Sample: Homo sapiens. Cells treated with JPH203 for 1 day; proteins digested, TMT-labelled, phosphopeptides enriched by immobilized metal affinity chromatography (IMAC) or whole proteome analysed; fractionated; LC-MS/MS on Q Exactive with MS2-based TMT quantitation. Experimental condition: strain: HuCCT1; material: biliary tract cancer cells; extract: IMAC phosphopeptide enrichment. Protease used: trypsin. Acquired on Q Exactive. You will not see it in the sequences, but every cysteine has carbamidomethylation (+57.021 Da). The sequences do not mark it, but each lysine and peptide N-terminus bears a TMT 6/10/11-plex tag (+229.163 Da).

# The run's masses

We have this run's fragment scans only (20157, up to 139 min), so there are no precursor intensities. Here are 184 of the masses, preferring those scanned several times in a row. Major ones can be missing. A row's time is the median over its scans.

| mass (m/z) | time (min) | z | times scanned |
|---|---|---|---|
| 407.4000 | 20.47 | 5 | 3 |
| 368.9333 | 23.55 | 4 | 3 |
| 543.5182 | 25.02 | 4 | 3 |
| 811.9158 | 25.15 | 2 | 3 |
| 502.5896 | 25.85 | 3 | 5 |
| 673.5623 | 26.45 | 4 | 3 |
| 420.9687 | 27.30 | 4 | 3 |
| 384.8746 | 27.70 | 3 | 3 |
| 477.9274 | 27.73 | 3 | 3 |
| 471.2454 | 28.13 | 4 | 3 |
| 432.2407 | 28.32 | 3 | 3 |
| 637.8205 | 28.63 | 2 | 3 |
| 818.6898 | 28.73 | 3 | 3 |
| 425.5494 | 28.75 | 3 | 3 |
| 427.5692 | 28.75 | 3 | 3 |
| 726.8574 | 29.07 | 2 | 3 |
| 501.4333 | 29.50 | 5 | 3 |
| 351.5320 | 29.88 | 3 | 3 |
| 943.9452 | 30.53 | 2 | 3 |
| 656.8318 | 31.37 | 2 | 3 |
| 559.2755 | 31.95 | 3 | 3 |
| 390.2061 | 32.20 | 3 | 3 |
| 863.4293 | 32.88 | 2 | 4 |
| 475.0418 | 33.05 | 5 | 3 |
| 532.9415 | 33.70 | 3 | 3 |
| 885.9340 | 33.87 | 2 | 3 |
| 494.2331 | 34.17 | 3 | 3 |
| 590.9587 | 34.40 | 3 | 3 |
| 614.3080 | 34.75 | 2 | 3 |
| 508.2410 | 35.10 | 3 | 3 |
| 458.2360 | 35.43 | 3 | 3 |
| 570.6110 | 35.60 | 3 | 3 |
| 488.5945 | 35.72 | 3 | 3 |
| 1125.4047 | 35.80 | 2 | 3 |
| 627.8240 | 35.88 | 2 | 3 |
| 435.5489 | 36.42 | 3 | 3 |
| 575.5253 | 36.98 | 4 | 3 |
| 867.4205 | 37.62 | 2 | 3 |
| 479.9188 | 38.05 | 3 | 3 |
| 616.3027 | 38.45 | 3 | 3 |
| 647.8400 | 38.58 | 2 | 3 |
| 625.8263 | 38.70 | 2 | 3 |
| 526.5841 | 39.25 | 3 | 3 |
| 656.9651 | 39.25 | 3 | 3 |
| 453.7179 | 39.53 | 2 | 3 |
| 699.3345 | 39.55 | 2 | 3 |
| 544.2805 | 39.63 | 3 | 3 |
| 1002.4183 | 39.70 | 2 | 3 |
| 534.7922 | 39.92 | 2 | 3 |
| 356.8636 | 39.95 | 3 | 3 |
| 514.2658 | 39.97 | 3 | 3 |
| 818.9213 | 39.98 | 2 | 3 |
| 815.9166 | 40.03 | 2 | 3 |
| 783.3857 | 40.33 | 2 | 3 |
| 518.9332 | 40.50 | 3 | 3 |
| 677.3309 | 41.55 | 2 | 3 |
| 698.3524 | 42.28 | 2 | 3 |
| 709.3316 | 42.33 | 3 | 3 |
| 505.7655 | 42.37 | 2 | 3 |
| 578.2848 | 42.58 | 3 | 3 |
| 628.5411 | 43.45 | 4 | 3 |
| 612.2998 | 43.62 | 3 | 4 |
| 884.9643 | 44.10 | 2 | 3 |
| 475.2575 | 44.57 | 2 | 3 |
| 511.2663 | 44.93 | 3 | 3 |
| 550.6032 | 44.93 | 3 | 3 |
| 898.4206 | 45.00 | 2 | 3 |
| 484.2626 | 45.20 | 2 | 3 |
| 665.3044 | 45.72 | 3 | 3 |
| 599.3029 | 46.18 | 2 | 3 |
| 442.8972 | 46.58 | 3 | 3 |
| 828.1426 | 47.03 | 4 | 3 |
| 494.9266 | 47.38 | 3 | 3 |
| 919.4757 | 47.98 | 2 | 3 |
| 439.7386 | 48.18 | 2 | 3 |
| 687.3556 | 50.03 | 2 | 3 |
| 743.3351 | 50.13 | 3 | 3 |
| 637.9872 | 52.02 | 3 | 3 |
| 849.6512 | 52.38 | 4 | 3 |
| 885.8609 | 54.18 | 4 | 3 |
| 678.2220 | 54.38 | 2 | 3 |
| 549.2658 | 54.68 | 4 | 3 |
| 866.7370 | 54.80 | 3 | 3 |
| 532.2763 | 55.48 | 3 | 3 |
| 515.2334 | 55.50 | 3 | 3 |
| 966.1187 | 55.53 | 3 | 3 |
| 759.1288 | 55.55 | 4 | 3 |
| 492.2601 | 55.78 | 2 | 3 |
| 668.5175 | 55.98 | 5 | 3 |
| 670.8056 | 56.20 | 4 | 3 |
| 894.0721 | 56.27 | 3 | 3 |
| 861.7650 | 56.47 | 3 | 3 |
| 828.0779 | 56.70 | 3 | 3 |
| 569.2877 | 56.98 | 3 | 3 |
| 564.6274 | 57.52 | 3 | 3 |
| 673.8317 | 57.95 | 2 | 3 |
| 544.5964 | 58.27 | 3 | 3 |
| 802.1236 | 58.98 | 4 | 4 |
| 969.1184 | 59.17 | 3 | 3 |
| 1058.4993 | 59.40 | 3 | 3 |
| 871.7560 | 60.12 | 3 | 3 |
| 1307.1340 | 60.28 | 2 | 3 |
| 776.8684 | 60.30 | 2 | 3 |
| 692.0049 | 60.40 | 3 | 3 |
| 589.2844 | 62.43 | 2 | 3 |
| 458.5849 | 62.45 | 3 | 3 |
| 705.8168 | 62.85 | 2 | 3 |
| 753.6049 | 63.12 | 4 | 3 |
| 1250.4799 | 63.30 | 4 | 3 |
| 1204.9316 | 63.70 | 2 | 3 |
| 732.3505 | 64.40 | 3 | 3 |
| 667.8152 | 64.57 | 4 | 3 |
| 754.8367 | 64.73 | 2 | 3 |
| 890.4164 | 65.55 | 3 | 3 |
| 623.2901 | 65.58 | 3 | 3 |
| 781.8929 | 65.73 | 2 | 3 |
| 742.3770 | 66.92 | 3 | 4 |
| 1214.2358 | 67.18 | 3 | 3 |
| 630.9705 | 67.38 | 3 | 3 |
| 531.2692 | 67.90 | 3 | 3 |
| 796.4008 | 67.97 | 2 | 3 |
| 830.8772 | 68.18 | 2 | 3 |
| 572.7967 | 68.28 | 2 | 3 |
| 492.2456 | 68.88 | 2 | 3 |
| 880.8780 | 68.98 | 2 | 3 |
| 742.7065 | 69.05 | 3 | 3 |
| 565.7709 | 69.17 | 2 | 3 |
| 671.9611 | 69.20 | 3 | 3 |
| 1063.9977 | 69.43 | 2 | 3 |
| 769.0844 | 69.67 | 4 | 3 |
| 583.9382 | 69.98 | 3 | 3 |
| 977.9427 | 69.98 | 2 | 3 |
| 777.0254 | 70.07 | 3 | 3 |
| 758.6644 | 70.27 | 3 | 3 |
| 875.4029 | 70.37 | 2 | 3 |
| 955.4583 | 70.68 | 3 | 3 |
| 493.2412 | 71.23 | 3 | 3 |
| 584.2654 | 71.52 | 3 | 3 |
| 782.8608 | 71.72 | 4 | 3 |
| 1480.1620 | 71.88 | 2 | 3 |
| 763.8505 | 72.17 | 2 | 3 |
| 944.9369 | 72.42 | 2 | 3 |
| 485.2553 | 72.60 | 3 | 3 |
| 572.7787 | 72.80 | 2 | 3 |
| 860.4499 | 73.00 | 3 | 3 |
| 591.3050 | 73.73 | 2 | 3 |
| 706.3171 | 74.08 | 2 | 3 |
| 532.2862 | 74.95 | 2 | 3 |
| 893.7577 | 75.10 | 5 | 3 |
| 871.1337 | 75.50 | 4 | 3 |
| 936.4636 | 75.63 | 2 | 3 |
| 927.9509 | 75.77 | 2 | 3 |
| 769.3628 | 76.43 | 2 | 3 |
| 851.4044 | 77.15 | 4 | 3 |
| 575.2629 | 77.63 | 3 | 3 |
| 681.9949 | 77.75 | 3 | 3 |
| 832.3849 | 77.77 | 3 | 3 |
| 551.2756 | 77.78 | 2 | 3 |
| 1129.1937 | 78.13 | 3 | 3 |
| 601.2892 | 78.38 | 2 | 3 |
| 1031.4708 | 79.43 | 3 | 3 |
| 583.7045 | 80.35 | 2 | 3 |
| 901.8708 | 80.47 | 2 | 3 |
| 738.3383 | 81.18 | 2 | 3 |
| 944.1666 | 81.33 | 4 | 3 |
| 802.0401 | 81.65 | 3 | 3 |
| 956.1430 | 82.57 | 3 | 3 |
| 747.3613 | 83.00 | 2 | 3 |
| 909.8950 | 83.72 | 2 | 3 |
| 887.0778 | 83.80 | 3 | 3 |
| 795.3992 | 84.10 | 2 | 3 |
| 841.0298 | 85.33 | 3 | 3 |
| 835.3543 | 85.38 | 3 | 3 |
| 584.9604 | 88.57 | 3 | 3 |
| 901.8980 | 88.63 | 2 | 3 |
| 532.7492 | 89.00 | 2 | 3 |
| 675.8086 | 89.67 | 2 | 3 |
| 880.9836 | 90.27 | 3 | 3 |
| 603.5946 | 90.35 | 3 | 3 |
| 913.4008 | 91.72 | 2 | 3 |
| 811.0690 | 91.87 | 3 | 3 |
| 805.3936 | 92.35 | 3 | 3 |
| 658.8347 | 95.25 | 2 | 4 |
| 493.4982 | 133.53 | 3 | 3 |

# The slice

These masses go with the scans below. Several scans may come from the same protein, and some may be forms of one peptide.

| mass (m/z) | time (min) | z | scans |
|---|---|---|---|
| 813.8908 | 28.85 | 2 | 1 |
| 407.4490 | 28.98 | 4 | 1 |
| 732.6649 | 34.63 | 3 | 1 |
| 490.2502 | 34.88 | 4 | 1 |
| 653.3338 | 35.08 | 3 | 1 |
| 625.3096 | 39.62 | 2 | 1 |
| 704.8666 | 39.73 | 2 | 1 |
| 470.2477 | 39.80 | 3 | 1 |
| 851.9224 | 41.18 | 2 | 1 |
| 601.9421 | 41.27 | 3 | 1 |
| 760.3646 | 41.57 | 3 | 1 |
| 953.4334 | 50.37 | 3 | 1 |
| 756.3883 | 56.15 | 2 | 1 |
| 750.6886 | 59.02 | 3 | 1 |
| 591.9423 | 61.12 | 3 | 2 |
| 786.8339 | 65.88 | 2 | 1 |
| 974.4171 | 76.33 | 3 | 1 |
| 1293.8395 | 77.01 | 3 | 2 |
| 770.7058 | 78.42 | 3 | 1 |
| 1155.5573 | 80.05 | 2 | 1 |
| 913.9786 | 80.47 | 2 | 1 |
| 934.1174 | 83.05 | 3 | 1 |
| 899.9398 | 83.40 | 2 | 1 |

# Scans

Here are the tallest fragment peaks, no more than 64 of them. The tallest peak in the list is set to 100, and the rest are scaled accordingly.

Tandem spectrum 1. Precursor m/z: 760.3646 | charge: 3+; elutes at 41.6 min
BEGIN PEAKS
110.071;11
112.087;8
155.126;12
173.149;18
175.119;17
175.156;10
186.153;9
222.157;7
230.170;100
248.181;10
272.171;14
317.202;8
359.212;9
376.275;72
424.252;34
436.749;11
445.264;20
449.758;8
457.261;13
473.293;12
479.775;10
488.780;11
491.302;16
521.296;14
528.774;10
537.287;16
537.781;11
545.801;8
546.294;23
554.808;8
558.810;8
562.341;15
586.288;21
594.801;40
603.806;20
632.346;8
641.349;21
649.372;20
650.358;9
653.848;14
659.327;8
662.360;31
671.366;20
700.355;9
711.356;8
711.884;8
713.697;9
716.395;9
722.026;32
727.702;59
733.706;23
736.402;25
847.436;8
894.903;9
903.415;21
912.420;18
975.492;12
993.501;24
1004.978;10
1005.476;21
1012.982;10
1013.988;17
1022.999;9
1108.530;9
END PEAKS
Peaks accounted for: 376.275 -> y1 | 491.302 -> y2 | 562.341 -> y3 | 649.372 -> y4 | 736.402 -> y5 | 993.501 -> y7 | 1108.530 -> y8 | 359.212 -> b1 | 445.264 -> b5^2+ | 473.293 -> y2-H2O | 632.346 -> y4-NH3 | 847.436 -> y6-NH3 | 975.492 -> y7-H2O | 716.395 -> b4-NH3 | 436.749 -> b5-NH3^2+ | 479.775 -> b6-H3PO4^2+ | 537.287 -> b7-H3PO4^2+ | 594.801 -> b8-H3PO4^2+ | 659.327 -> b9-H3PO4^2+ | 903.415 -> b14-H3PO4^2+ | 727.702 -> p-H3PO4^3+ | 112.087 -> immonium R-NH3 | 230.170 -> tag ion
Assignment: ERFARS[+79.9663]DDEQSSADK - secure, 98%
Protein: Aryl hydrocarbon receptor nuclear translocator (ARNT, P27540)

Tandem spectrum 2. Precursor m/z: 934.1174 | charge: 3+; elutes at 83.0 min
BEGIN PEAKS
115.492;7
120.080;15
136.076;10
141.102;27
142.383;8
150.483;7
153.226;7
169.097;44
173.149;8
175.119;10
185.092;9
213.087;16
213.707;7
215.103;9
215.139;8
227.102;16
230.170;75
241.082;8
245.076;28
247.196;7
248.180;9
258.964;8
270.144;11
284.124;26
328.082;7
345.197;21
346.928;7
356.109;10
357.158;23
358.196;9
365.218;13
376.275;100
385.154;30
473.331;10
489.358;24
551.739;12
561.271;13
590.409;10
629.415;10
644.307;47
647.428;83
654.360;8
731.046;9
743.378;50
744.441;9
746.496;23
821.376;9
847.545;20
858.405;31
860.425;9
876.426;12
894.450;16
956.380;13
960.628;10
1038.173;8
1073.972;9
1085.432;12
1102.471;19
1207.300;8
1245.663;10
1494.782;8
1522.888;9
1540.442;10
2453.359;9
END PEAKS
Peaks accounted for: 376.275 -> y1 | 489.358 -> y2 | 590.409 -> y3 | 647.428 -> y4 | 746.496 -> y5 | 847.545 -> y6 | 960.628 -> y7 | 345.197 -> b1 | 561.271 -> b3 | 956.380 -> b6 | 1085.432 -> b7 | 629.415 -> y4-H2O | 644.307 -> b4-H3PO4 | 743.378 -> b5-H3PO4 | 858.405 -> b6-H3PO4 | 1102.471 -> b8-H3PO4 | 141.102 -> int. PA-CO | 169.097 -> int. PA | 185.092 -> int. DP-CO | 213.087 -> int. DP | 215.103 -> int. VD | 215.139 -> int. LT | 245.076 -> int. DE | 284.124 -> int. DPA | 230.170 -> tag ion
Assignment: DSET[+79.9663]VDEDEEVDPALTVGTIK - secure, 99%
Protein: Protein RRP5 homolog (PDCD11, Q14690)

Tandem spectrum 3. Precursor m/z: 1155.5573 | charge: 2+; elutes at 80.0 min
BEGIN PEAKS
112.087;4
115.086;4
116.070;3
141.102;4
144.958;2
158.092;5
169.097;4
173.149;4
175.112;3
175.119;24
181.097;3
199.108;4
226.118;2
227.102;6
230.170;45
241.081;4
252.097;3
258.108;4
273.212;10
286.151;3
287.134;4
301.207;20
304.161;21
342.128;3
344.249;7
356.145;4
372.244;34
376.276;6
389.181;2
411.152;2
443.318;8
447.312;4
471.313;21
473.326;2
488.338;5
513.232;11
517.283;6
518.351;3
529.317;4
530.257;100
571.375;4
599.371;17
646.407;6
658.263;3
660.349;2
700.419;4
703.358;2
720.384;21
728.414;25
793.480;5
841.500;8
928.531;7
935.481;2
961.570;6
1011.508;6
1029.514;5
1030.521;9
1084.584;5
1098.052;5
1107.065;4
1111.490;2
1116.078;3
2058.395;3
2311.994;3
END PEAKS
Peaks accounted for: 175.119 -> y1 | 304.161 -> y2 | 530.257 -> y4 | 301.207 -> b1 | 372.244 -> b2 | 471.313 -> b3 | 599.371 -> b4 | 728.414 -> b5 | 841.500 -> b6 | 928.531 -> b7 | 158.092 -> y1-NH3 | 286.151 -> y2-H2O | 287.134 -> y2-NH3 | 513.232 -> y4-NH3 | 1084.584 -> b9-H3PO4 | 273.212 -> a1 | 344.249 -> a2 | 443.318 -> a3 | 571.375 -> a4 | 700.419 -> a5 | 199.108 -> int. PE-CO | 227.102 -> int. PE | 258.108 -> int. QE | 342.128 -> int. EDP | 356.145 -> int. PEE | 112.087 -> immonium R-NH3 | 230.170 -> tag ion
Assignment: AAVQELSSS[+79.9663]ILAGEDPEER - uncertain, 50%; alternatively AAVQELSS[+79.9663]SILAGEDPEER - uncertain, 45%
These differ only in where the modification sits.
Protein: Presenilin-1 (PSEN1, P49768)

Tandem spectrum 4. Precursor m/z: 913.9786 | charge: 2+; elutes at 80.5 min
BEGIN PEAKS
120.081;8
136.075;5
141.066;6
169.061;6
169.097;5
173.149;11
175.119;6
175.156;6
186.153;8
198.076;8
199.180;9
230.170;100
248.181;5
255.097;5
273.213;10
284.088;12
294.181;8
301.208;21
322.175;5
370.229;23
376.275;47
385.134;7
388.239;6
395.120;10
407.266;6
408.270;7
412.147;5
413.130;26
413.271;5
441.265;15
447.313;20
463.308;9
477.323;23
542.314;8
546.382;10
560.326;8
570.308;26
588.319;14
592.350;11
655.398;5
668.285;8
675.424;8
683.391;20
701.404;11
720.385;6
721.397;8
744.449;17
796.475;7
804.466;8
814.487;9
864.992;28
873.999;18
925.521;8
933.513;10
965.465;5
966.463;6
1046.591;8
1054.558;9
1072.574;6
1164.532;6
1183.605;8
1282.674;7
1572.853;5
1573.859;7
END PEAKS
Peaks accounted for: 376.275 -> y1 | 447.313 -> y2 | 546.382 -> y3 | 675.424 -> y4 | 804.466 -> y5 | 933.513 -> y6 | 1046.591 -> y7 | 301.208 -> b1 | 668.285 -> b4 | 370.229 -> b2-H3PO4 | 441.265 -> b3-H3PO4 | 570.308 -> b4-H3PO4 | 683.391 -> b5-H3PO4 | 796.475 -> b6-H3PO4 | 925.521 -> b7-H3PO4 | 1054.558 -> b8-H3PO4 | 1183.605 -> b9-H3PO4 | 1282.674 -> b10-H3PO4 | 273.213 -> a1 | 864.992 -> p-H3PO4^2+ | 230.170 -> tag ion
Assignment: AS[+79.9663]AELIEEEVAK - secure, 99%
Protein: Histidine--tRNA ligase, cytoplasmic (HARS1, P12081)

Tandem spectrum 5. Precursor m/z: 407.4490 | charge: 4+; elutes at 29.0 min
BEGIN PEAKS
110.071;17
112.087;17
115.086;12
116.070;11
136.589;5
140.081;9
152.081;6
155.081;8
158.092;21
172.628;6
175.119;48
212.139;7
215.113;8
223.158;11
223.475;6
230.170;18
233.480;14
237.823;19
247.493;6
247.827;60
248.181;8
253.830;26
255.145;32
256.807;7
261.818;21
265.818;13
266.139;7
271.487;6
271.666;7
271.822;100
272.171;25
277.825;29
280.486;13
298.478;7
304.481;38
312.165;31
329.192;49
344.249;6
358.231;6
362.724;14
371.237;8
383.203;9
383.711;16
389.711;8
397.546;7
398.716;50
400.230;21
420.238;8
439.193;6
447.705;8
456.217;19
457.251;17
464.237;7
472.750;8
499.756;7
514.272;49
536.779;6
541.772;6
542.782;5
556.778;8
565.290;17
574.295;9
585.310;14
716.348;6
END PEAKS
Peaks accounted for: 175.119 -> y1 | 272.171 -> y2 | 136.589 -> y2^2+ | 329.192 -> y3 | 400.230 -> y4 | 457.251 -> y5 | 514.272 -> y6 | 585.310 -> y7 | 716.348 -> y8 | 266.139 -> b4^3+ | 456.217 -> b5^2+ | 304.481 -> b5^3+ | 158.092 -> y1-NH3 | 255.145 -> y2-NH3 | 312.165 -> y3-NH3 | 383.203 -> y4-NH3 | 271.666 -> b3-H3PO4^2+ | 447.705 -> b5-NH3^2+ | 472.750 -> b6-H3PO4^2+ | 536.779 -> b8-H3PO4^2+ | 565.290 -> b9-H3PO4^2+ | 155.081 -> int. GP | 112.087 -> immonium R-NH3 | 230.170 -> tag ion
Assignment: RSS[+79.9663]RDMAGGAGPR - uncertain, 55%; alternatively RS[+79.9663]SRDMAGGAGPR - uncertain, 40%
These differ only in where the modification sits.
Protein: Kinesin light chain 2 (KLC2, Q9H0B6)

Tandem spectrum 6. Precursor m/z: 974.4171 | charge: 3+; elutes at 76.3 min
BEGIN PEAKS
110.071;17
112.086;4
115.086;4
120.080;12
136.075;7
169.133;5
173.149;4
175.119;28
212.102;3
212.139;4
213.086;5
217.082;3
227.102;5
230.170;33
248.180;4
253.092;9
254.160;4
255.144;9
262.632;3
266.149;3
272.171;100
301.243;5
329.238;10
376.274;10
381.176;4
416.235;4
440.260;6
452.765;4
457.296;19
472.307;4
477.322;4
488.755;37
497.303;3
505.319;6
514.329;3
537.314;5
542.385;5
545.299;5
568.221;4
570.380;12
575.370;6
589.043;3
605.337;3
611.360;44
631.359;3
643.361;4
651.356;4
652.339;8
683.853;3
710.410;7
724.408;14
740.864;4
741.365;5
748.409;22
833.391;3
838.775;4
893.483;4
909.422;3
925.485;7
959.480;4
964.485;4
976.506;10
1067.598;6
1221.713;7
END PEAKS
Peaks accounted for: 175.119 -> y1 | 272.171 -> y2 | 440.260 -> y4 | 537.314 -> y5 | 651.356 -> y7 | 748.409 -> y8 | 514.329 -> b2 | 976.506 -> b6 | 488.755 -> b6^2+ | 545.299 -> b7^2+ | 740.864 -> b10^2+ | 254.160 -> y2-H2O | 255.144 -> y2-NH3 | 497.303 -> b2-NH3 | 959.480 -> b6-NH3 | 212.102 -> int. PGG | 227.102 -> int. EP | 266.149 -> int. PPA | 112.086 -> immonium R-NH3 | 120.080 -> immonium F | 136.075 -> immonium Y | 230.170 -> tag ion | 741.365 -> b10^2+ isotope
Assignment: QRPSYDIFEDS[+79.9663]DDS[+79.9663]EPGGPPAPR - probable, 90%
Protein: Histone-lysine N-methyltransferase 2B (KMT2B, Q9UMN6)

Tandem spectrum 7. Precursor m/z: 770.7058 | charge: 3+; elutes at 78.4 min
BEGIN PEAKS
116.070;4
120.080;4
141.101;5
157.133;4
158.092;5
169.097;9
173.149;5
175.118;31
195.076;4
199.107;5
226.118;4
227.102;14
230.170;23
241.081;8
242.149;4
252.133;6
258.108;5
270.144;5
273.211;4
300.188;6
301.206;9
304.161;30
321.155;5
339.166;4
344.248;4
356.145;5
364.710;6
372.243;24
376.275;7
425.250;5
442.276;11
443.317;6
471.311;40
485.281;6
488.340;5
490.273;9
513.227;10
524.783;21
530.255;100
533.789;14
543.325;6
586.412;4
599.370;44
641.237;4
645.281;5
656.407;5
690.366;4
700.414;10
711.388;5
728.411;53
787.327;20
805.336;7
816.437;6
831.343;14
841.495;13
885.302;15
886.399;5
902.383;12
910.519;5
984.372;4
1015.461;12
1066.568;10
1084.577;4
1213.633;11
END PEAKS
Peaks accounted for: 175.118 -> y1 | 304.161 -> y2 | 530.255 -> y4 | 645.281 -> y5 | 831.343 -> y7 | 902.383 -> y8 | 1015.461 -> y9 | 301.206 -> b1 | 372.243 -> b2 | 471.311 -> b3 | 599.370 -> b4 | 728.411 -> b5 | 841.495 -> b6 | 158.092 -> y1-NH3 | 513.227 -> y4-NH3 | 711.388 -> b5-NH3 | 910.519 -> b7-H3PO4 | 1084.577 -> b9-H3PO4 | 273.211 -> a1 | 344.248 -> a2 | 443.317 -> a3 | 700.414 -> a5 | 199.107 -> int. PE-CO | 227.102 -> int. PE | 242.149 -> int. LAG | 258.108 -> int. QE | 356.145 -> int. PEE | 230.170 -> tag ion
Assignment: AAVQELS[+79.9663]SSILAGEDPEER - outside chance, 35%; alternatively AAVQELSSS[+79.9663]ILAGEDPEER - outside chance, 30%; alternatively AAVQELSS[+79.9663]SILAGEDPEER - outside chance, 30%
These differ only in where the modification sits.
Protein: Presenilin-1 (PSEN1, P49768)

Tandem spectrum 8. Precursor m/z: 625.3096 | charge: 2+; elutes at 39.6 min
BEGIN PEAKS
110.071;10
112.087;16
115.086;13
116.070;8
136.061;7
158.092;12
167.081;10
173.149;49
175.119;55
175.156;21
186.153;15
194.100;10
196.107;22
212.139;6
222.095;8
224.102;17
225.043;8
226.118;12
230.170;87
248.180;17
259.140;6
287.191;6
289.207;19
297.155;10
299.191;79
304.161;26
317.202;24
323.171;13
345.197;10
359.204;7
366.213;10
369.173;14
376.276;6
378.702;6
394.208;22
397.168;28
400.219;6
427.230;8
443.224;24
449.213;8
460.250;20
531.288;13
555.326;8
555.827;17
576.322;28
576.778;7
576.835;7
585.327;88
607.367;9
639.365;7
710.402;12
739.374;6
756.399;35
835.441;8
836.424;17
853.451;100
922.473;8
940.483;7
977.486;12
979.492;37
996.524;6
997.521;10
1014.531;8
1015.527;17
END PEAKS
Peaks accounted for: 175.119 -> y1 | 460.250 -> y4 | 531.288 -> y5 | 756.399 -> y7 | 378.702 -> y7^2+ | 853.451 -> y8 | 427.230 -> y8^2+ | 397.168 -> b1 | 158.092 -> y1-NH3 | 259.140 -> y2-NH3 | 443.224 -> y4-NH3 | 739.374 -> y7-NH3 | 835.441 -> y8-H2O | 836.424 -> y8-NH3 | 369.173 -> a1 | 576.322 -> p-H3PO4^2+ | 297.155 -> int. PQA | 323.171 -> int. PPQ | 394.208 -> int. PPQA | 112.087 -> immonium R-NH3 | 230.170 -> tag ion
Assignment: S[+79.9663]PPQAPSTR - secure, 99%
Protein: Serine/threonine-protein kinase 11-interacting protein (STK11IP, Q8N1F8)

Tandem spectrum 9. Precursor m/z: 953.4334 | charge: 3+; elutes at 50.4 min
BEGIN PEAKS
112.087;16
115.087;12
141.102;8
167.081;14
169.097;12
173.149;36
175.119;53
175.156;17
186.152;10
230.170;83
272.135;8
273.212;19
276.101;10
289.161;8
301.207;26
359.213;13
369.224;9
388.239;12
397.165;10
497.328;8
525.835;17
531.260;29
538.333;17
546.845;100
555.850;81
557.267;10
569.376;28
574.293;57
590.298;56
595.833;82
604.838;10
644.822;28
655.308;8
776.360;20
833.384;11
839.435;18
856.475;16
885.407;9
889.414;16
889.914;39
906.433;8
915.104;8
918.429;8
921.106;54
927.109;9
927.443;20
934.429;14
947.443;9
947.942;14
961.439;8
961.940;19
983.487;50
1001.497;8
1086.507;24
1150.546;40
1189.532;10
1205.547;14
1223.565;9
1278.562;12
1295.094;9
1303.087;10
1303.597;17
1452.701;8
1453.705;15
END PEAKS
Peaks accounted for: 175.119 -> y1 | 289.161 -> y2 | 574.293 -> y5 | 301.207 -> b1 | 388.239 -> b2 | 590.298 -> b4 | 776.360 -> b6 | 833.384 -> b7 | 934.429 -> b8 | 889.414 -> b16^2+ | 961.439 -> b18^2+ | 272.135 -> y2-NH3 | 557.267 -> y5-NH3 | 839.435 -> y8-H3PO4 | 983.487 -> y10-H3PO4 | 1452.701 -> y15-H3PO4 | 273.212 -> a1 | 906.433 -> a8 | 112.087 -> immonium R-NH3 | 230.170 -> tag ion | 961.940 -> b18^2+ isotope
Assignment: ASSDGEGTMSRPASVDGSPVS[+79.9663]PSTNR - probable, 90%
Protein: Insulin receptor substrate 1 (IRS1, P35568)

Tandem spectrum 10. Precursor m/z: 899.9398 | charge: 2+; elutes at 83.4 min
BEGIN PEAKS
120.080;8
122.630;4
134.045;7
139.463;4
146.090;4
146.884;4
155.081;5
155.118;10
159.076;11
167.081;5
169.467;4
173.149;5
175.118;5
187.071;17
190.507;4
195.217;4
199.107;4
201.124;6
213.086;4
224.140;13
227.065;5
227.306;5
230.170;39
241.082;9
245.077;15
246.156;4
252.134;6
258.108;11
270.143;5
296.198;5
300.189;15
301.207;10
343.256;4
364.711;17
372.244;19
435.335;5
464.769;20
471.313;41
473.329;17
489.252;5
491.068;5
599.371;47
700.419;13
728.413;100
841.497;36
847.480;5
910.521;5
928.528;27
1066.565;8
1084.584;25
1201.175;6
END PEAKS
Peaks accounted for: 134.045 -> y1 | 301.207 -> b1 | 372.244 -> b2 | 471.313 -> b3 | 599.371 -> b4 | 728.413 -> b5 | 841.497 -> b6 | 928.528 -> b7 | 245.077 -> y2-H2O | 910.521 -> b7-H2O | 1084.584 -> b9-H3PO4 | 700.419 -> a5 | 159.076 -> int. GE-CO | 187.071 -> int. GE | 201.124 -> int. LS | 258.108 -> int. QE | 230.170 -> tag ion
Assignment: AAVQELSSS[+79.9663]ILAGED - favoured, 70%; alternatively AAVQELSS[+79.9663]SILAGED - outside chance, 30%
These differ only in where the modification sits.
Protein: Presenilin-1 (PSEN1, P49768)

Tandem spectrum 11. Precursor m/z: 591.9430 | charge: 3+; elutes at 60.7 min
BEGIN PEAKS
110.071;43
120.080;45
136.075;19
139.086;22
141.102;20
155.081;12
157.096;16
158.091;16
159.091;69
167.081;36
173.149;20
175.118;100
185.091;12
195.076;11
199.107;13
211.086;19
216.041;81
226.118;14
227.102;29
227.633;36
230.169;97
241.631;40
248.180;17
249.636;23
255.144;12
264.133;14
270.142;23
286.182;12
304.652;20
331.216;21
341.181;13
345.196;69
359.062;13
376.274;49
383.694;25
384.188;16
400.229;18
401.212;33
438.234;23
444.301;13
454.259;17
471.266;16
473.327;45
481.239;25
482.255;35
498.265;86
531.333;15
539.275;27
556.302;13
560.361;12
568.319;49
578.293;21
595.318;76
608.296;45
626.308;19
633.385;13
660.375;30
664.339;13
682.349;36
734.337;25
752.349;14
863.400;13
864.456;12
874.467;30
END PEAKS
Peaks accounted for: 175.118 -> y1 | 401.212 -> y3 | 498.265 -> y4 | 249.636 -> y4^2+ | 595.318 -> y5 | 682.349 -> y6 | 345.196 -> b1 | 482.255 -> b2 | 241.631 -> b2^2+ | 539.275 -> b3 | 270.142 -> b3^2+ | 626.308 -> b4 | 158.091 -> y1-NH3 | 384.188 -> y3-NH3 | 481.239 -> y4-NH3 | 578.293 -> y5-NH3 | 664.339 -> y6-H2O | 864.456 -> y8-H3PO4 | 608.296 -> b4-H2O | 304.652 -> b4-H2O^2+ | 454.259 -> a2 | 157.096 -> int. SP-CO | 167.081 -> int. SP-H2O | 185.091 -> int. SP | 199.107 -> int. PE-CO | 227.102 -> int. PE | 110.071 -> immonium H | 159.091 -> immonium W | 230.169 -> tag ion
Assignment: DHGSWS[+79.9663]LSPPPER - favoured, 75%; alternatively DHGSWSLS[+79.9663]PPPER - outside chance, 20%
These differ only in where the modification sits.
Protein: Serine/threonine-protein kinase 11-interacting protein (STK11IP, Q8N1F8)

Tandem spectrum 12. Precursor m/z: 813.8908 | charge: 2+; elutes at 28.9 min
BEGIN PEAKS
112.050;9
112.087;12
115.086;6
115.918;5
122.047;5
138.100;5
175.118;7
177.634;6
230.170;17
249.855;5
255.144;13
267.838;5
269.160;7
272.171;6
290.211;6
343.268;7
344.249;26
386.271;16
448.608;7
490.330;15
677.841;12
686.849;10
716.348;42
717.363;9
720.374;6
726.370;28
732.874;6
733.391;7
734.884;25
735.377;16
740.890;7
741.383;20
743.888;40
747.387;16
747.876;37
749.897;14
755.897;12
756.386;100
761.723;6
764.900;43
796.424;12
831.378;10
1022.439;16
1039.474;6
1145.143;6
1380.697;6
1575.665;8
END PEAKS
Peaks accounted for: 175.118 -> y1 | 272.171 -> y2 | 716.348 -> y8 | 831.378 -> y9 | 386.271 -> b1 | 255.144 -> y2-NH3 | 677.841 -> b12-H3PO4^2+ | 764.900 -> p-H3PO4^2+ | 112.087 -> immonium R-NH3 | 230.170 -> tag ion
Assignment: RSS[+79.9663]RDMAGGAGPR - uncertain, 50%; alternatively RS[+79.9663]SRDMAGGAGPR - uncertain, 40%
These differ only in where the modification sits.
Protein: Kinesin light chain 2 (KLC2, Q9H0B6)

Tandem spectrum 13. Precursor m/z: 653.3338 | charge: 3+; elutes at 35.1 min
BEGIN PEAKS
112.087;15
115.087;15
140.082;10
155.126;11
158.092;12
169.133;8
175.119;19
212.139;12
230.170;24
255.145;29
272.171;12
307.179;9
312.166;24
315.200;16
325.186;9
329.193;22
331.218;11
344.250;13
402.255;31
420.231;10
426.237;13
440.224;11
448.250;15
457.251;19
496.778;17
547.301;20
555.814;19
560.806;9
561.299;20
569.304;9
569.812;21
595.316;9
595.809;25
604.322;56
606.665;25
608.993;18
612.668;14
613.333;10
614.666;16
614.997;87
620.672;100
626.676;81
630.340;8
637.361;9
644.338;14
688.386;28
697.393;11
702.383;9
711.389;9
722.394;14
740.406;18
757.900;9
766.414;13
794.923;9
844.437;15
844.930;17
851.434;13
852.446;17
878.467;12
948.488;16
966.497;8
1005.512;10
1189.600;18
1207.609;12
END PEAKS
Peaks accounted for: 175.119 -> y1 | 272.171 -> y2 | 329.193 -> y3 | 457.251 -> y4 | 569.812 -> b8^2+ | 158.092 -> y1-NH3 | 255.145 -> y2-NH3 | 312.166 -> y3-NH3 | 440.224 -> y4-NH3 | 722.394 -> y7-H3PO4 | 851.434 -> y8-H3PO4 | 948.488 -> y9-H3PO4 | 1005.512 -> y10-H3PO4 | 1189.600 -> y12-H3PO4 | 448.250 -> b6-NH3^2+ | 496.778 -> b7-NH3^2+ | 560.806 -> b8-H2O^2+ | 561.299 -> b8-NH3^2+ | 604.322 -> b9-H3PO4^2+ | 702.383 -> b11-H3PO4^2+ | 766.414 -> b12-H3PO4^2+ | 794.923 -> b13-H3PO4^2+ | 620.672 -> p-H3PO4^3+ | 325.186 -> int. PVQ | 112.087 -> immonium R-NH3 | 230.170 -> tag ion
Assignment: RERPSGPES[+79.9663]PVQGPR - favoured, 75%; alternatively RERPS[+79.9663]GPESPVQGPR - outside chance, 20%
These differ only in where the modification sits.
Protein: Histone-lysine N-methyltransferase 2B (KMT2B, Q9UMN6)

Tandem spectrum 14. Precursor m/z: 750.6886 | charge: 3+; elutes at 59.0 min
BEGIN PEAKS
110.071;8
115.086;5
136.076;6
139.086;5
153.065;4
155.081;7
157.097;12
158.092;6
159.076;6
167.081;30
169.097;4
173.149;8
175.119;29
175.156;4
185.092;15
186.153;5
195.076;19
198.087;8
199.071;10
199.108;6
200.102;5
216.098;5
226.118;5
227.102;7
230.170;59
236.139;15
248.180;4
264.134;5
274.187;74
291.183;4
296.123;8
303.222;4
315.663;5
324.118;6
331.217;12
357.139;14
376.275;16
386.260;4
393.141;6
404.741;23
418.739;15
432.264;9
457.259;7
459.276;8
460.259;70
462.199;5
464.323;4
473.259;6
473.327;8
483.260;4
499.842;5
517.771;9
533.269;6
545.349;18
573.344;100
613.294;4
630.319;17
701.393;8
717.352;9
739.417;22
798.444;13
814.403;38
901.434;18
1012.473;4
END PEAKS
Peaks accounted for: 175.119 -> y1 | 274.187 -> y2 | 533.269 -> y5 | 630.319 -> y6 | 315.663 -> y6^2+ | 717.352 -> y7 | 814.403 -> y8 | 901.434 -> y9 | 331.217 -> b1 | 460.259 -> b2 | 573.344 -> b3 | 158.092 -> y1-NH3 | 613.294 -> y6-NH3 | 1012.473 -> y10-NH3 | 739.417 -> b5-H3PO4 | 303.222 -> a1 | 432.264 -> a2 | 545.349 -> a3 | 157.097 -> int. SP-CO | 159.076 -> int. SA | 167.081 -> int. SP-H2O | 185.092 -> int. SP | 198.087 -> int. QS-H2O | 199.108 -> int. PE-CO | 200.102 -> int. AQ | 216.098 -> int. QS | 227.102 -> int. PE | 357.139 -> int. PSGD | 230.170 -> tag ion
Assignment: TELPS[+79.9663]PESAQSPSPSGDVR - secure, 99%
Protein: Microtubule-associated serine/threonine-protein kinase 4 (MAST4, O15021)

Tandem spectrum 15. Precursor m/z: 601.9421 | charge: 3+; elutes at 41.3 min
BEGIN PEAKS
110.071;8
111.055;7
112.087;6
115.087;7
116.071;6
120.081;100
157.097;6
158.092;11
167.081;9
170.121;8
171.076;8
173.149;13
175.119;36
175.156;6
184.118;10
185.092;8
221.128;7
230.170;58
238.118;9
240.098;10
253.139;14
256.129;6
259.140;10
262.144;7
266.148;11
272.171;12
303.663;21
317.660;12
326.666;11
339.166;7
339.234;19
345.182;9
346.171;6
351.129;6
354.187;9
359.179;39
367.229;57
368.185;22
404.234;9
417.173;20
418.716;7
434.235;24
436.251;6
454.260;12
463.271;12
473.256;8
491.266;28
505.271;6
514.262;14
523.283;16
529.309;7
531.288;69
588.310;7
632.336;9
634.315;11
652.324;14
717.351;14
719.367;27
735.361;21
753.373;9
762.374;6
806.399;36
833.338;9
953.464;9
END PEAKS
Peaks accounted for: 175.119 -> y1 | 434.235 -> y4 | 531.288 -> y5 | 266.148 -> y5^2+ | 632.336 -> y6 | 719.367 -> y7 | 806.399 -> y8 | 953.464 -> y9 | 367.229 -> b1 | 184.118 -> b1^2+ | 454.260 -> b2 | 158.092 -> y1-NH3 | 259.140 -> y2-NH3 | 514.262 -> y5-NH3 | 436.251 -> b2-H2O | 523.283 -> b3-H3PO4 | 262.144 -> b3-H3PO4^2+ | 652.324 -> b4-H3PO4 | 326.666 -> b4-H3PO4^2+ | 753.373 -> b5-H3PO4 | 833.338 -> b5-H2O | 417.173 -> b5-H2O^2+ | 339.234 -> a1 | 157.097 -> int. PS-CO | 167.081 -> int. PS-H2O | 185.092 -> int. PS | 238.118 -> int. PSA-H2O | 256.129 -> int. PSA | 110.071 -> immonium H | 112.087 -> immonium R-NH3 | 120.081 -> immonium F | 230.170 -> tag ion
Assignment: HSS[+79.9663]ETFSSTPSATR - probable, 95%
Protein: Insulin receptor substrate 1 (IRS1, P35568)

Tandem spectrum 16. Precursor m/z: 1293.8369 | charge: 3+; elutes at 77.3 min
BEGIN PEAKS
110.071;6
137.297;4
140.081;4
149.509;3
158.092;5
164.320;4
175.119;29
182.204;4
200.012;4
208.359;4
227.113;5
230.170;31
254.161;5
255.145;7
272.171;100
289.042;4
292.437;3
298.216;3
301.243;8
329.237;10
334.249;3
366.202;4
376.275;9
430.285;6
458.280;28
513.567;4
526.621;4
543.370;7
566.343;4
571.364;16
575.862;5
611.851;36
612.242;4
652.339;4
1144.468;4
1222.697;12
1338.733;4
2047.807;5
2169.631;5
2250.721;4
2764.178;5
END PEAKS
Peaks accounted for: no assignments
Assignment: not identified

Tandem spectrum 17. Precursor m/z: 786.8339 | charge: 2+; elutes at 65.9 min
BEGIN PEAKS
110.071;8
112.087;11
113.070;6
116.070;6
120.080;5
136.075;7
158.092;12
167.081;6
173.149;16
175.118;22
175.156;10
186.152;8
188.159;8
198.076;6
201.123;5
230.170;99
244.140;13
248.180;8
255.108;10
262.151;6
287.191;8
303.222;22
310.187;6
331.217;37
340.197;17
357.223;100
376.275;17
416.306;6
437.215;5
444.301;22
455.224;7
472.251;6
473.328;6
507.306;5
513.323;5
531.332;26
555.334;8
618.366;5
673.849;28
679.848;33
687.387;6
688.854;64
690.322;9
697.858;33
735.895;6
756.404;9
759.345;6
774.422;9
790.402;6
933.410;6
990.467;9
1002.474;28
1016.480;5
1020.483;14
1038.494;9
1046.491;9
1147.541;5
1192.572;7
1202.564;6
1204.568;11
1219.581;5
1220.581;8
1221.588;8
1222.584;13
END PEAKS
Peaks accounted for: 175.118 -> y1 | 331.217 -> b1 | 444.301 -> b2 | 531.332 -> b3 | 618.366 -> b4 | 158.092 -> y1-NH3 | 244.140 -> y2-H3PO4 | 357.223 -> y3-H3PO4 | 472.251 -> y4-H3PO4 | 690.322 -> y6-H3PO4 | 513.323 -> b3-H2O | 687.387 -> b5-H3PO4 | 774.422 -> b6-H3PO4 | 1020.483 -> b8-H3PO4 | 303.222 -> a1 | 416.306 -> a2 | 112.087 -> immonium R-NH3 | 230.170 -> tag ion
Assignment: TLSSS[+79.9663]SMDLS[+79.9663]R - probable, 90%
Protein: Kinesin light chain 2 (KLC2, Q9H0B6)

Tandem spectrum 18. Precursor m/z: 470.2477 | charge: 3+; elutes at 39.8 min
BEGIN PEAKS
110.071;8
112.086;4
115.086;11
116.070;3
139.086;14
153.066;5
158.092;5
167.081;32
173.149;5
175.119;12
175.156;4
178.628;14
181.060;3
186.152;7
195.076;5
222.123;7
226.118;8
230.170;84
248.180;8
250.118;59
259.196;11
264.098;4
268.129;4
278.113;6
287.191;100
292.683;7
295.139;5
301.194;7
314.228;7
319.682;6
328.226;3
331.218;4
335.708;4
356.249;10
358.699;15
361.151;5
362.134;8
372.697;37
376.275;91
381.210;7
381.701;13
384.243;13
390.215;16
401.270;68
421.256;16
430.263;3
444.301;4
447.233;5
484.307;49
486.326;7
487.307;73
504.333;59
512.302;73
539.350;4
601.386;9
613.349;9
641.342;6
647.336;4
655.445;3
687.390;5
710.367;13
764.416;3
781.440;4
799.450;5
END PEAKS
Peaks accounted for: 376.275 -> y1 | 504.333 -> y2 | 601.386 -> y3 | 301.194 -> y3^2+ | 287.191 -> b1 | 384.243 -> b2 | 512.302 -> b3 | 641.342 -> b4 | 486.326 -> y2-H2O | 487.307 -> y2-NH3 | 292.683 -> y3-NH3^2+ | 335.708 -> y4-H3PO4^2+ | 799.450 -> y5-H3PO4 | 710.367 -> b5-H3PO4 | 259.196 -> a1 | 356.249 -> a2 | 484.307 -> a3 | 613.349 -> a4 | 226.118 -> int. PQ | 230.170 -> tag ion
Assignment: GPQES[+79.9663]PQK - secure, 99%
Protein: Serine/threonine-protein kinase 11-interacting protein (STK11IP, Q8N1F8)

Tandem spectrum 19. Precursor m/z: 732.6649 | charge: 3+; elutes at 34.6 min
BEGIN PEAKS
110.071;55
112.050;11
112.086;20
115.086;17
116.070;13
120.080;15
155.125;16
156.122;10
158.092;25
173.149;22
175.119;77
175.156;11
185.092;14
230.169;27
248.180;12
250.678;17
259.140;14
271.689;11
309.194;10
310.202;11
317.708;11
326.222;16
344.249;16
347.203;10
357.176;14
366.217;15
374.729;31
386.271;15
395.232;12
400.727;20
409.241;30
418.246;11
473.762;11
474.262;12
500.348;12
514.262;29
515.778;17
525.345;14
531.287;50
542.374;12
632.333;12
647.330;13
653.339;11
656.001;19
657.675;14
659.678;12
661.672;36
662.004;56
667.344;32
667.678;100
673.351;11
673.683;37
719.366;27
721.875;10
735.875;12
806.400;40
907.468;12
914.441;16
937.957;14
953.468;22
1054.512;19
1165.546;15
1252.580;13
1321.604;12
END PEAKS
Against scan 15, this peptide measures about 392.17 Da heavier. Shared peaks include that scan's y1, y5, y6, y7, y8 and y9.
Peaks accounted for: 175.119 -> y1 | 347.203 -> y3 | 531.287 -> y5 | 632.333 -> y6 | 719.366 -> y7 | 806.400 -> y8 | 953.468 -> y9 | 386.271 -> b1 | 542.374 -> b2 | 271.689 -> b2^2+ | 158.092 -> y1-NH3 | 259.140 -> y2-NH3 | 514.262 -> y5-NH3 | 1165.546 -> y11-H3PO4 | 1252.580 -> y12-H3PO4 | 525.345 -> b2-NH3 | 374.729 -> b4-H3PO4^2+ | 418.246 -> b5-H3PO4^2+ | 357.176 -> int. TPSA | 110.071 -> immonium H | 112.086 -> immonium R-NH3 | 120.080 -> immonium F | 230.169 -> tag ion
Assignment: RRHS[+79.9663]SET[+79.9663]FSSTPSATR - favoured, 70%; alternatively RRHS[+79.9663]S[+79.9663]ETFSSTPSATR - outside chance, 30%
These differ only in where the modification sits.
Protein: Insulin receptor substrate 1 (IRS1, P35568)

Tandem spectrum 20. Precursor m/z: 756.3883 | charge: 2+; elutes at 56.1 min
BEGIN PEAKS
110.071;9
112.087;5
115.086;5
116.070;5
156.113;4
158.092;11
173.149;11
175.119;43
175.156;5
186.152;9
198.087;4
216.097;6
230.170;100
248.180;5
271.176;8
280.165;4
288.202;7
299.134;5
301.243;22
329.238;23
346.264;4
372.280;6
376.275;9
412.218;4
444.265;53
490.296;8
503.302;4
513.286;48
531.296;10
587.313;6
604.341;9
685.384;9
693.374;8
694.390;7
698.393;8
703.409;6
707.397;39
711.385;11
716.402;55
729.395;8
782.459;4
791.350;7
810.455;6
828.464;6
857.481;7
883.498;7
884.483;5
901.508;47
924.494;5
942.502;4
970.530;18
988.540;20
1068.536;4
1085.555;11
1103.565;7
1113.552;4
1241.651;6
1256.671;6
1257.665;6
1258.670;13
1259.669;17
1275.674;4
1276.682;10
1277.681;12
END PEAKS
Peaks accounted for: 175.119 -> y1 | 288.202 -> y2 | 490.296 -> y4 | 604.341 -> y5 | 703.409 -> y6 | 901.508 -> y8 | 329.238 -> b1 | 444.265 -> b2 | 158.092 -> y1-NH3 | 271.176 -> y2-NH3 | 587.313 -> y5-NH3 | 883.498 -> y8-H2O | 884.483 -> y8-NH3 | 970.530 -> y9-H3PO4 | 1085.555 -> y10-H3PO4 | 513.286 -> b3-H3PO4 | 711.385 -> b5-H3PO4 | 791.350 -> b5-H2O | 810.455 -> b6-H3PO4 | 924.494 -> b7-H3PO4 | 301.243 -> a1 | 707.397 -> p-H3PO4^2+ | 198.087 -> int. NT-H2O | 216.097 -> int. NT | 412.218 -> int. PTVN | 112.087 -> immonium R-NH3 | 230.170 -> tag ion
Assignment: VDS[+79.9663]PTVNTTLR - secure, 99%
Protein: Kinesin light chain 2 (KLC2, Q9H0B6)

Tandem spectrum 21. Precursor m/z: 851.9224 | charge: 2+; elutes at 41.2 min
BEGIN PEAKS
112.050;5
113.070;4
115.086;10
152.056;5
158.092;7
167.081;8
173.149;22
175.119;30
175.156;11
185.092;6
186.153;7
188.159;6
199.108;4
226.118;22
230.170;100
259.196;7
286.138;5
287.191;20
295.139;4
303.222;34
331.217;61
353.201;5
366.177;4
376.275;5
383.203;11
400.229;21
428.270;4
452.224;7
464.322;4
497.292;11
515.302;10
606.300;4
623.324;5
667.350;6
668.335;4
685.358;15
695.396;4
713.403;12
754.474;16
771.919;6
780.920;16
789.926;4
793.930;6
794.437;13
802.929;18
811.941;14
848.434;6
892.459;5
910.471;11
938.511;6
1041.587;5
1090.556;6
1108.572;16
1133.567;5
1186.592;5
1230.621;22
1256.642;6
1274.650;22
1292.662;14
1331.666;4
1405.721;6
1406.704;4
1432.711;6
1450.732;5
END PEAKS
Peaks accounted for: 175.119 -> y1 | 400.229 -> y3 | 331.217 -> b1 | 428.270 -> b2 | 515.302 -> b3 | 713.403 -> b5 | 938.511 -> b7 | 158.092 -> y1-NH3 | 383.203 -> y3-NH3 | 667.350 -> y6-H3PO4 | 892.459 -> y8-H3PO4 | 1090.556 -> y10-H3PO4 | 1274.650 -> y12-H3PO4 | 497.292 -> b3-H2O | 695.396 -> b5-H2O | 303.222 -> a1 | 802.929 -> p-H3PO4^2+ | 286.138 -> int. SPT | 230.170 -> tag ion
Assignment: TPSPTPQPTS[+79.9663]PQR - outside chance, 35%; alternatively TPS[+79.9663]PTPQPTSPQR - outside chance, 30%; alternatively TPSPT[+79.9663]PQPTSPQR - outside chance, 25%
These differ only in where the modification sits.
Protein: Microtubule-associated serine/threonine-protein kinase 4 (MAST4, O15021)

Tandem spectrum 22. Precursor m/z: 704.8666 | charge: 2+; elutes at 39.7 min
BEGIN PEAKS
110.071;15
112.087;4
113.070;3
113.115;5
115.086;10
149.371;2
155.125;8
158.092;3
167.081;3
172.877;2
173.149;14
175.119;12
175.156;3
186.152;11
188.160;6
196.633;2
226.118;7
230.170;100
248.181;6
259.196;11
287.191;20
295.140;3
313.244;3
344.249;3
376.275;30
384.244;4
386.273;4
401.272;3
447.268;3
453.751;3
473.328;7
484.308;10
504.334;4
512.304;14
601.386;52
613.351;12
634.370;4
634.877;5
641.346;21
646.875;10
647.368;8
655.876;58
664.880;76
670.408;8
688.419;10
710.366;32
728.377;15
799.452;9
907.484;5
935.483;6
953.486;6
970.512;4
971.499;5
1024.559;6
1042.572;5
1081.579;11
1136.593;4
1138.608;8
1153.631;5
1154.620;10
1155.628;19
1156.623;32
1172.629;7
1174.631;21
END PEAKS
Same neutral mass as scan 18, at another charge and at about the same time. Recurring here: that scan's b1, b2, b3, b4, y1, y2 and y3.
Peaks accounted for: 376.275 -> y1 | 504.334 -> y2 | 601.386 -> y3 | 287.191 -> b1 | 384.244 -> b2 | 512.304 -> b3 | 641.346 -> b4 | 670.408 -> y4-H3PO4 | 799.452 -> y5-H3PO4 | 1024.559 -> y7-H3PO4 | 710.366 -> b5-H3PO4 | 935.483 -> b7-H3PO4 | 259.196 -> a1 | 484.308 -> a3 | 613.351 -> a4 | 655.876 -> p-H3PO4^2+ | 230.170 -> tag ion
Assignment: GPQES[+79.9663]PQK - secure, 99%
Protein: Serine/threonine-protein kinase 11-interacting protein (STK11IP, Q8N1F8)

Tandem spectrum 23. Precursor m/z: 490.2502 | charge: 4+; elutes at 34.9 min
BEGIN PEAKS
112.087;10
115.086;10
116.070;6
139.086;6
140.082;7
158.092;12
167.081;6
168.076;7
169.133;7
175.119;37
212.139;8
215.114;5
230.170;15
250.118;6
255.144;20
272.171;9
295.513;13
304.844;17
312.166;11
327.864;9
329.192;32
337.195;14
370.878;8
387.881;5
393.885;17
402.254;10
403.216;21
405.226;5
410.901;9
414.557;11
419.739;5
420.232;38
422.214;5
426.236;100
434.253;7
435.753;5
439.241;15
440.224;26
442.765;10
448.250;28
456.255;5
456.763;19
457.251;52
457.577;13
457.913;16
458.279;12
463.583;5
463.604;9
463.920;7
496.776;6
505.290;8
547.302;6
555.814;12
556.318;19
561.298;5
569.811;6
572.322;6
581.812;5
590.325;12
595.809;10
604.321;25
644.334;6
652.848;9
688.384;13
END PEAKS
Peaks accounted for: 175.119 -> y1 | 272.171 -> y2 | 329.192 -> y3 | 457.251 -> y4 | 556.318 -> y5 | 456.763 -> b6^2+ | 304.844 -> b6^3+ | 505.290 -> b7^2+ | 337.195 -> b7^3+ | 569.811 -> b8^2+ | 158.092 -> y1-NH3 | 255.144 -> y2-NH3 | 312.166 -> y3-NH3 | 439.241 -> y4-H2O | 440.224 -> y4-NH3 | 419.739 -> b5-NH3^2+ | 448.250 -> b6-NH3^2+ | 496.776 -> b7-NH3^2+ | 561.298 -> b8-NH3^2+ | 604.321 -> b9-H3PO4^2+ | 652.848 -> b10-H3PO4^2+ | 112.087 -> immonium R-NH3 | 230.170 -> tag ion
Assignment: RERPSGPES[+79.9663]PVQGPR - secure, 99%
Protein: Histone-lysine N-methyltransferase 2B (KMT2B, Q9UMN6)

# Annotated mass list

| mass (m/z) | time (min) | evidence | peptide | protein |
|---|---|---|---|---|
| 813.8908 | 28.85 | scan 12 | RSS[+79.9663]RDMAGGAGPR (site uncertain) | KLC2 |
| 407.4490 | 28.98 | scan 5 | RSS[+79.9663]RDMAGGAGPR (site uncertain) | KLC2 |
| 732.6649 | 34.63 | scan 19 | RRHS[+79.9663]SET[+79.9663]FSSTPSATR (site uncertain) | IRS1 |
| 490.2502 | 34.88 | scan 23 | RERPSGPES[+79.9663]PVQGPR | KMT2B |
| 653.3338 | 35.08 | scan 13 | RERPSGPES[+79.9663]PVQGPR (site uncertain) | KMT2B |
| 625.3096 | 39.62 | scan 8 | S[+79.9663]PPQAPSTR | STK11IP |
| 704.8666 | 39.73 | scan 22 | GPQES[+79.9663]PQK | STK11IP |
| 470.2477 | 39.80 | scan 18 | GPQES[+79.9663]PQK | STK11IP |
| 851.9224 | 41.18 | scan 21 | TPSPTPQPTS[+79.9663]PQR (site uncertain) | MAST4 |
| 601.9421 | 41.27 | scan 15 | HSS[+79.9663]ETFSSTPSATR | IRS1 |
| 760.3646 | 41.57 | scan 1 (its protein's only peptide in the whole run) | ERFARS[+79.9663]DDEQSSADK | ARNT (rests on one peptide) |
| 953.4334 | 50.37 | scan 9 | ASSDGEGTMSRPASVDGSPVS[+79.9663]PSTNR | IRS1 |
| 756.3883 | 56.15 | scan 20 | VDS[+79.9663]PTVNTTLR | KLC2 |
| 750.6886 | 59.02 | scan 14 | TELPS[+79.9663]PESAQSPSPSGDVR | MAST4 |
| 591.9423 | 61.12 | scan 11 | DHGSWS[+79.9663]LSPPPER (site uncertain) | STK11IP |
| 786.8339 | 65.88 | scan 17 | TLSSS[+79.9663]SMDLS[+79.9663]R | KLC2 |
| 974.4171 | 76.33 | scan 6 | QRPSYDIFEDS[+79.9663]DDS[+79.9663]EPGGPPAPR | KMT2B |
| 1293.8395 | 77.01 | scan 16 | unknown | - |
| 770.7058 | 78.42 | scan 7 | AAVQELS[+79.9663]SSILAGEDPEER (site uncertain) | PSEN1 |
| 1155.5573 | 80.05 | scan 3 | AAVQELSSS[+79.9663]ILAGEDPEER (site uncertain) | PSEN1 |
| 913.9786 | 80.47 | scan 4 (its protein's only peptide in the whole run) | AS[+79.9663]AELIEEEVAK | HARS1 (rests on one peptide) |
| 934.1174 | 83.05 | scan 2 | DSET[+79.9663]VDEDEEVDPALTVGTIK | PDCD11 |
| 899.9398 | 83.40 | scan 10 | AAVQELSSS[+79.9663]ILAGED (site uncertain) | PSEN1 |

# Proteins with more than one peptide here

- Scans 3, 7 and 10: 2 peptides of Presenilin-1 (PSEN1, P49768). These scans cover residues 359-377 of its 467 residues.
- Scans 5, 12, 17 and 20: 3 peptides of Kinesin light chain 2 (KLC2, Q9H0B6). These scans cover residues 443-453, 506-518 and 606-616 of its 622 residues.
- Scans 6, 13 and 23: 2 peptides of Histone-lysine N-methyltransferase 2B (KMT2B, Q9UMN6). These scans cover residues 853-867 and 1082-1104 of its 2715 residues.
- Scans 8, 11, 18 and 22: 3 peptides of Serine/threonine-protein kinase 11-interacting protein (STK11IP, Q8N1F8). These scans cover residues 478-485 and 761-782 of its 1088 residues.
- Scans 9, 15 and 19: 3 peptides of Insulin receptor substrate 1 (IRS1, P35568). These scans cover residues 328-353 and 1097-1112 of its 1242 residues.
- Scans 14 and 21: 2 peptides of Microtubule-associated serine/threonine-protein kinase 4 (MAST4, O15021). These scans cover residues 1382-1394 and 1818-1836 of its 2623 residues.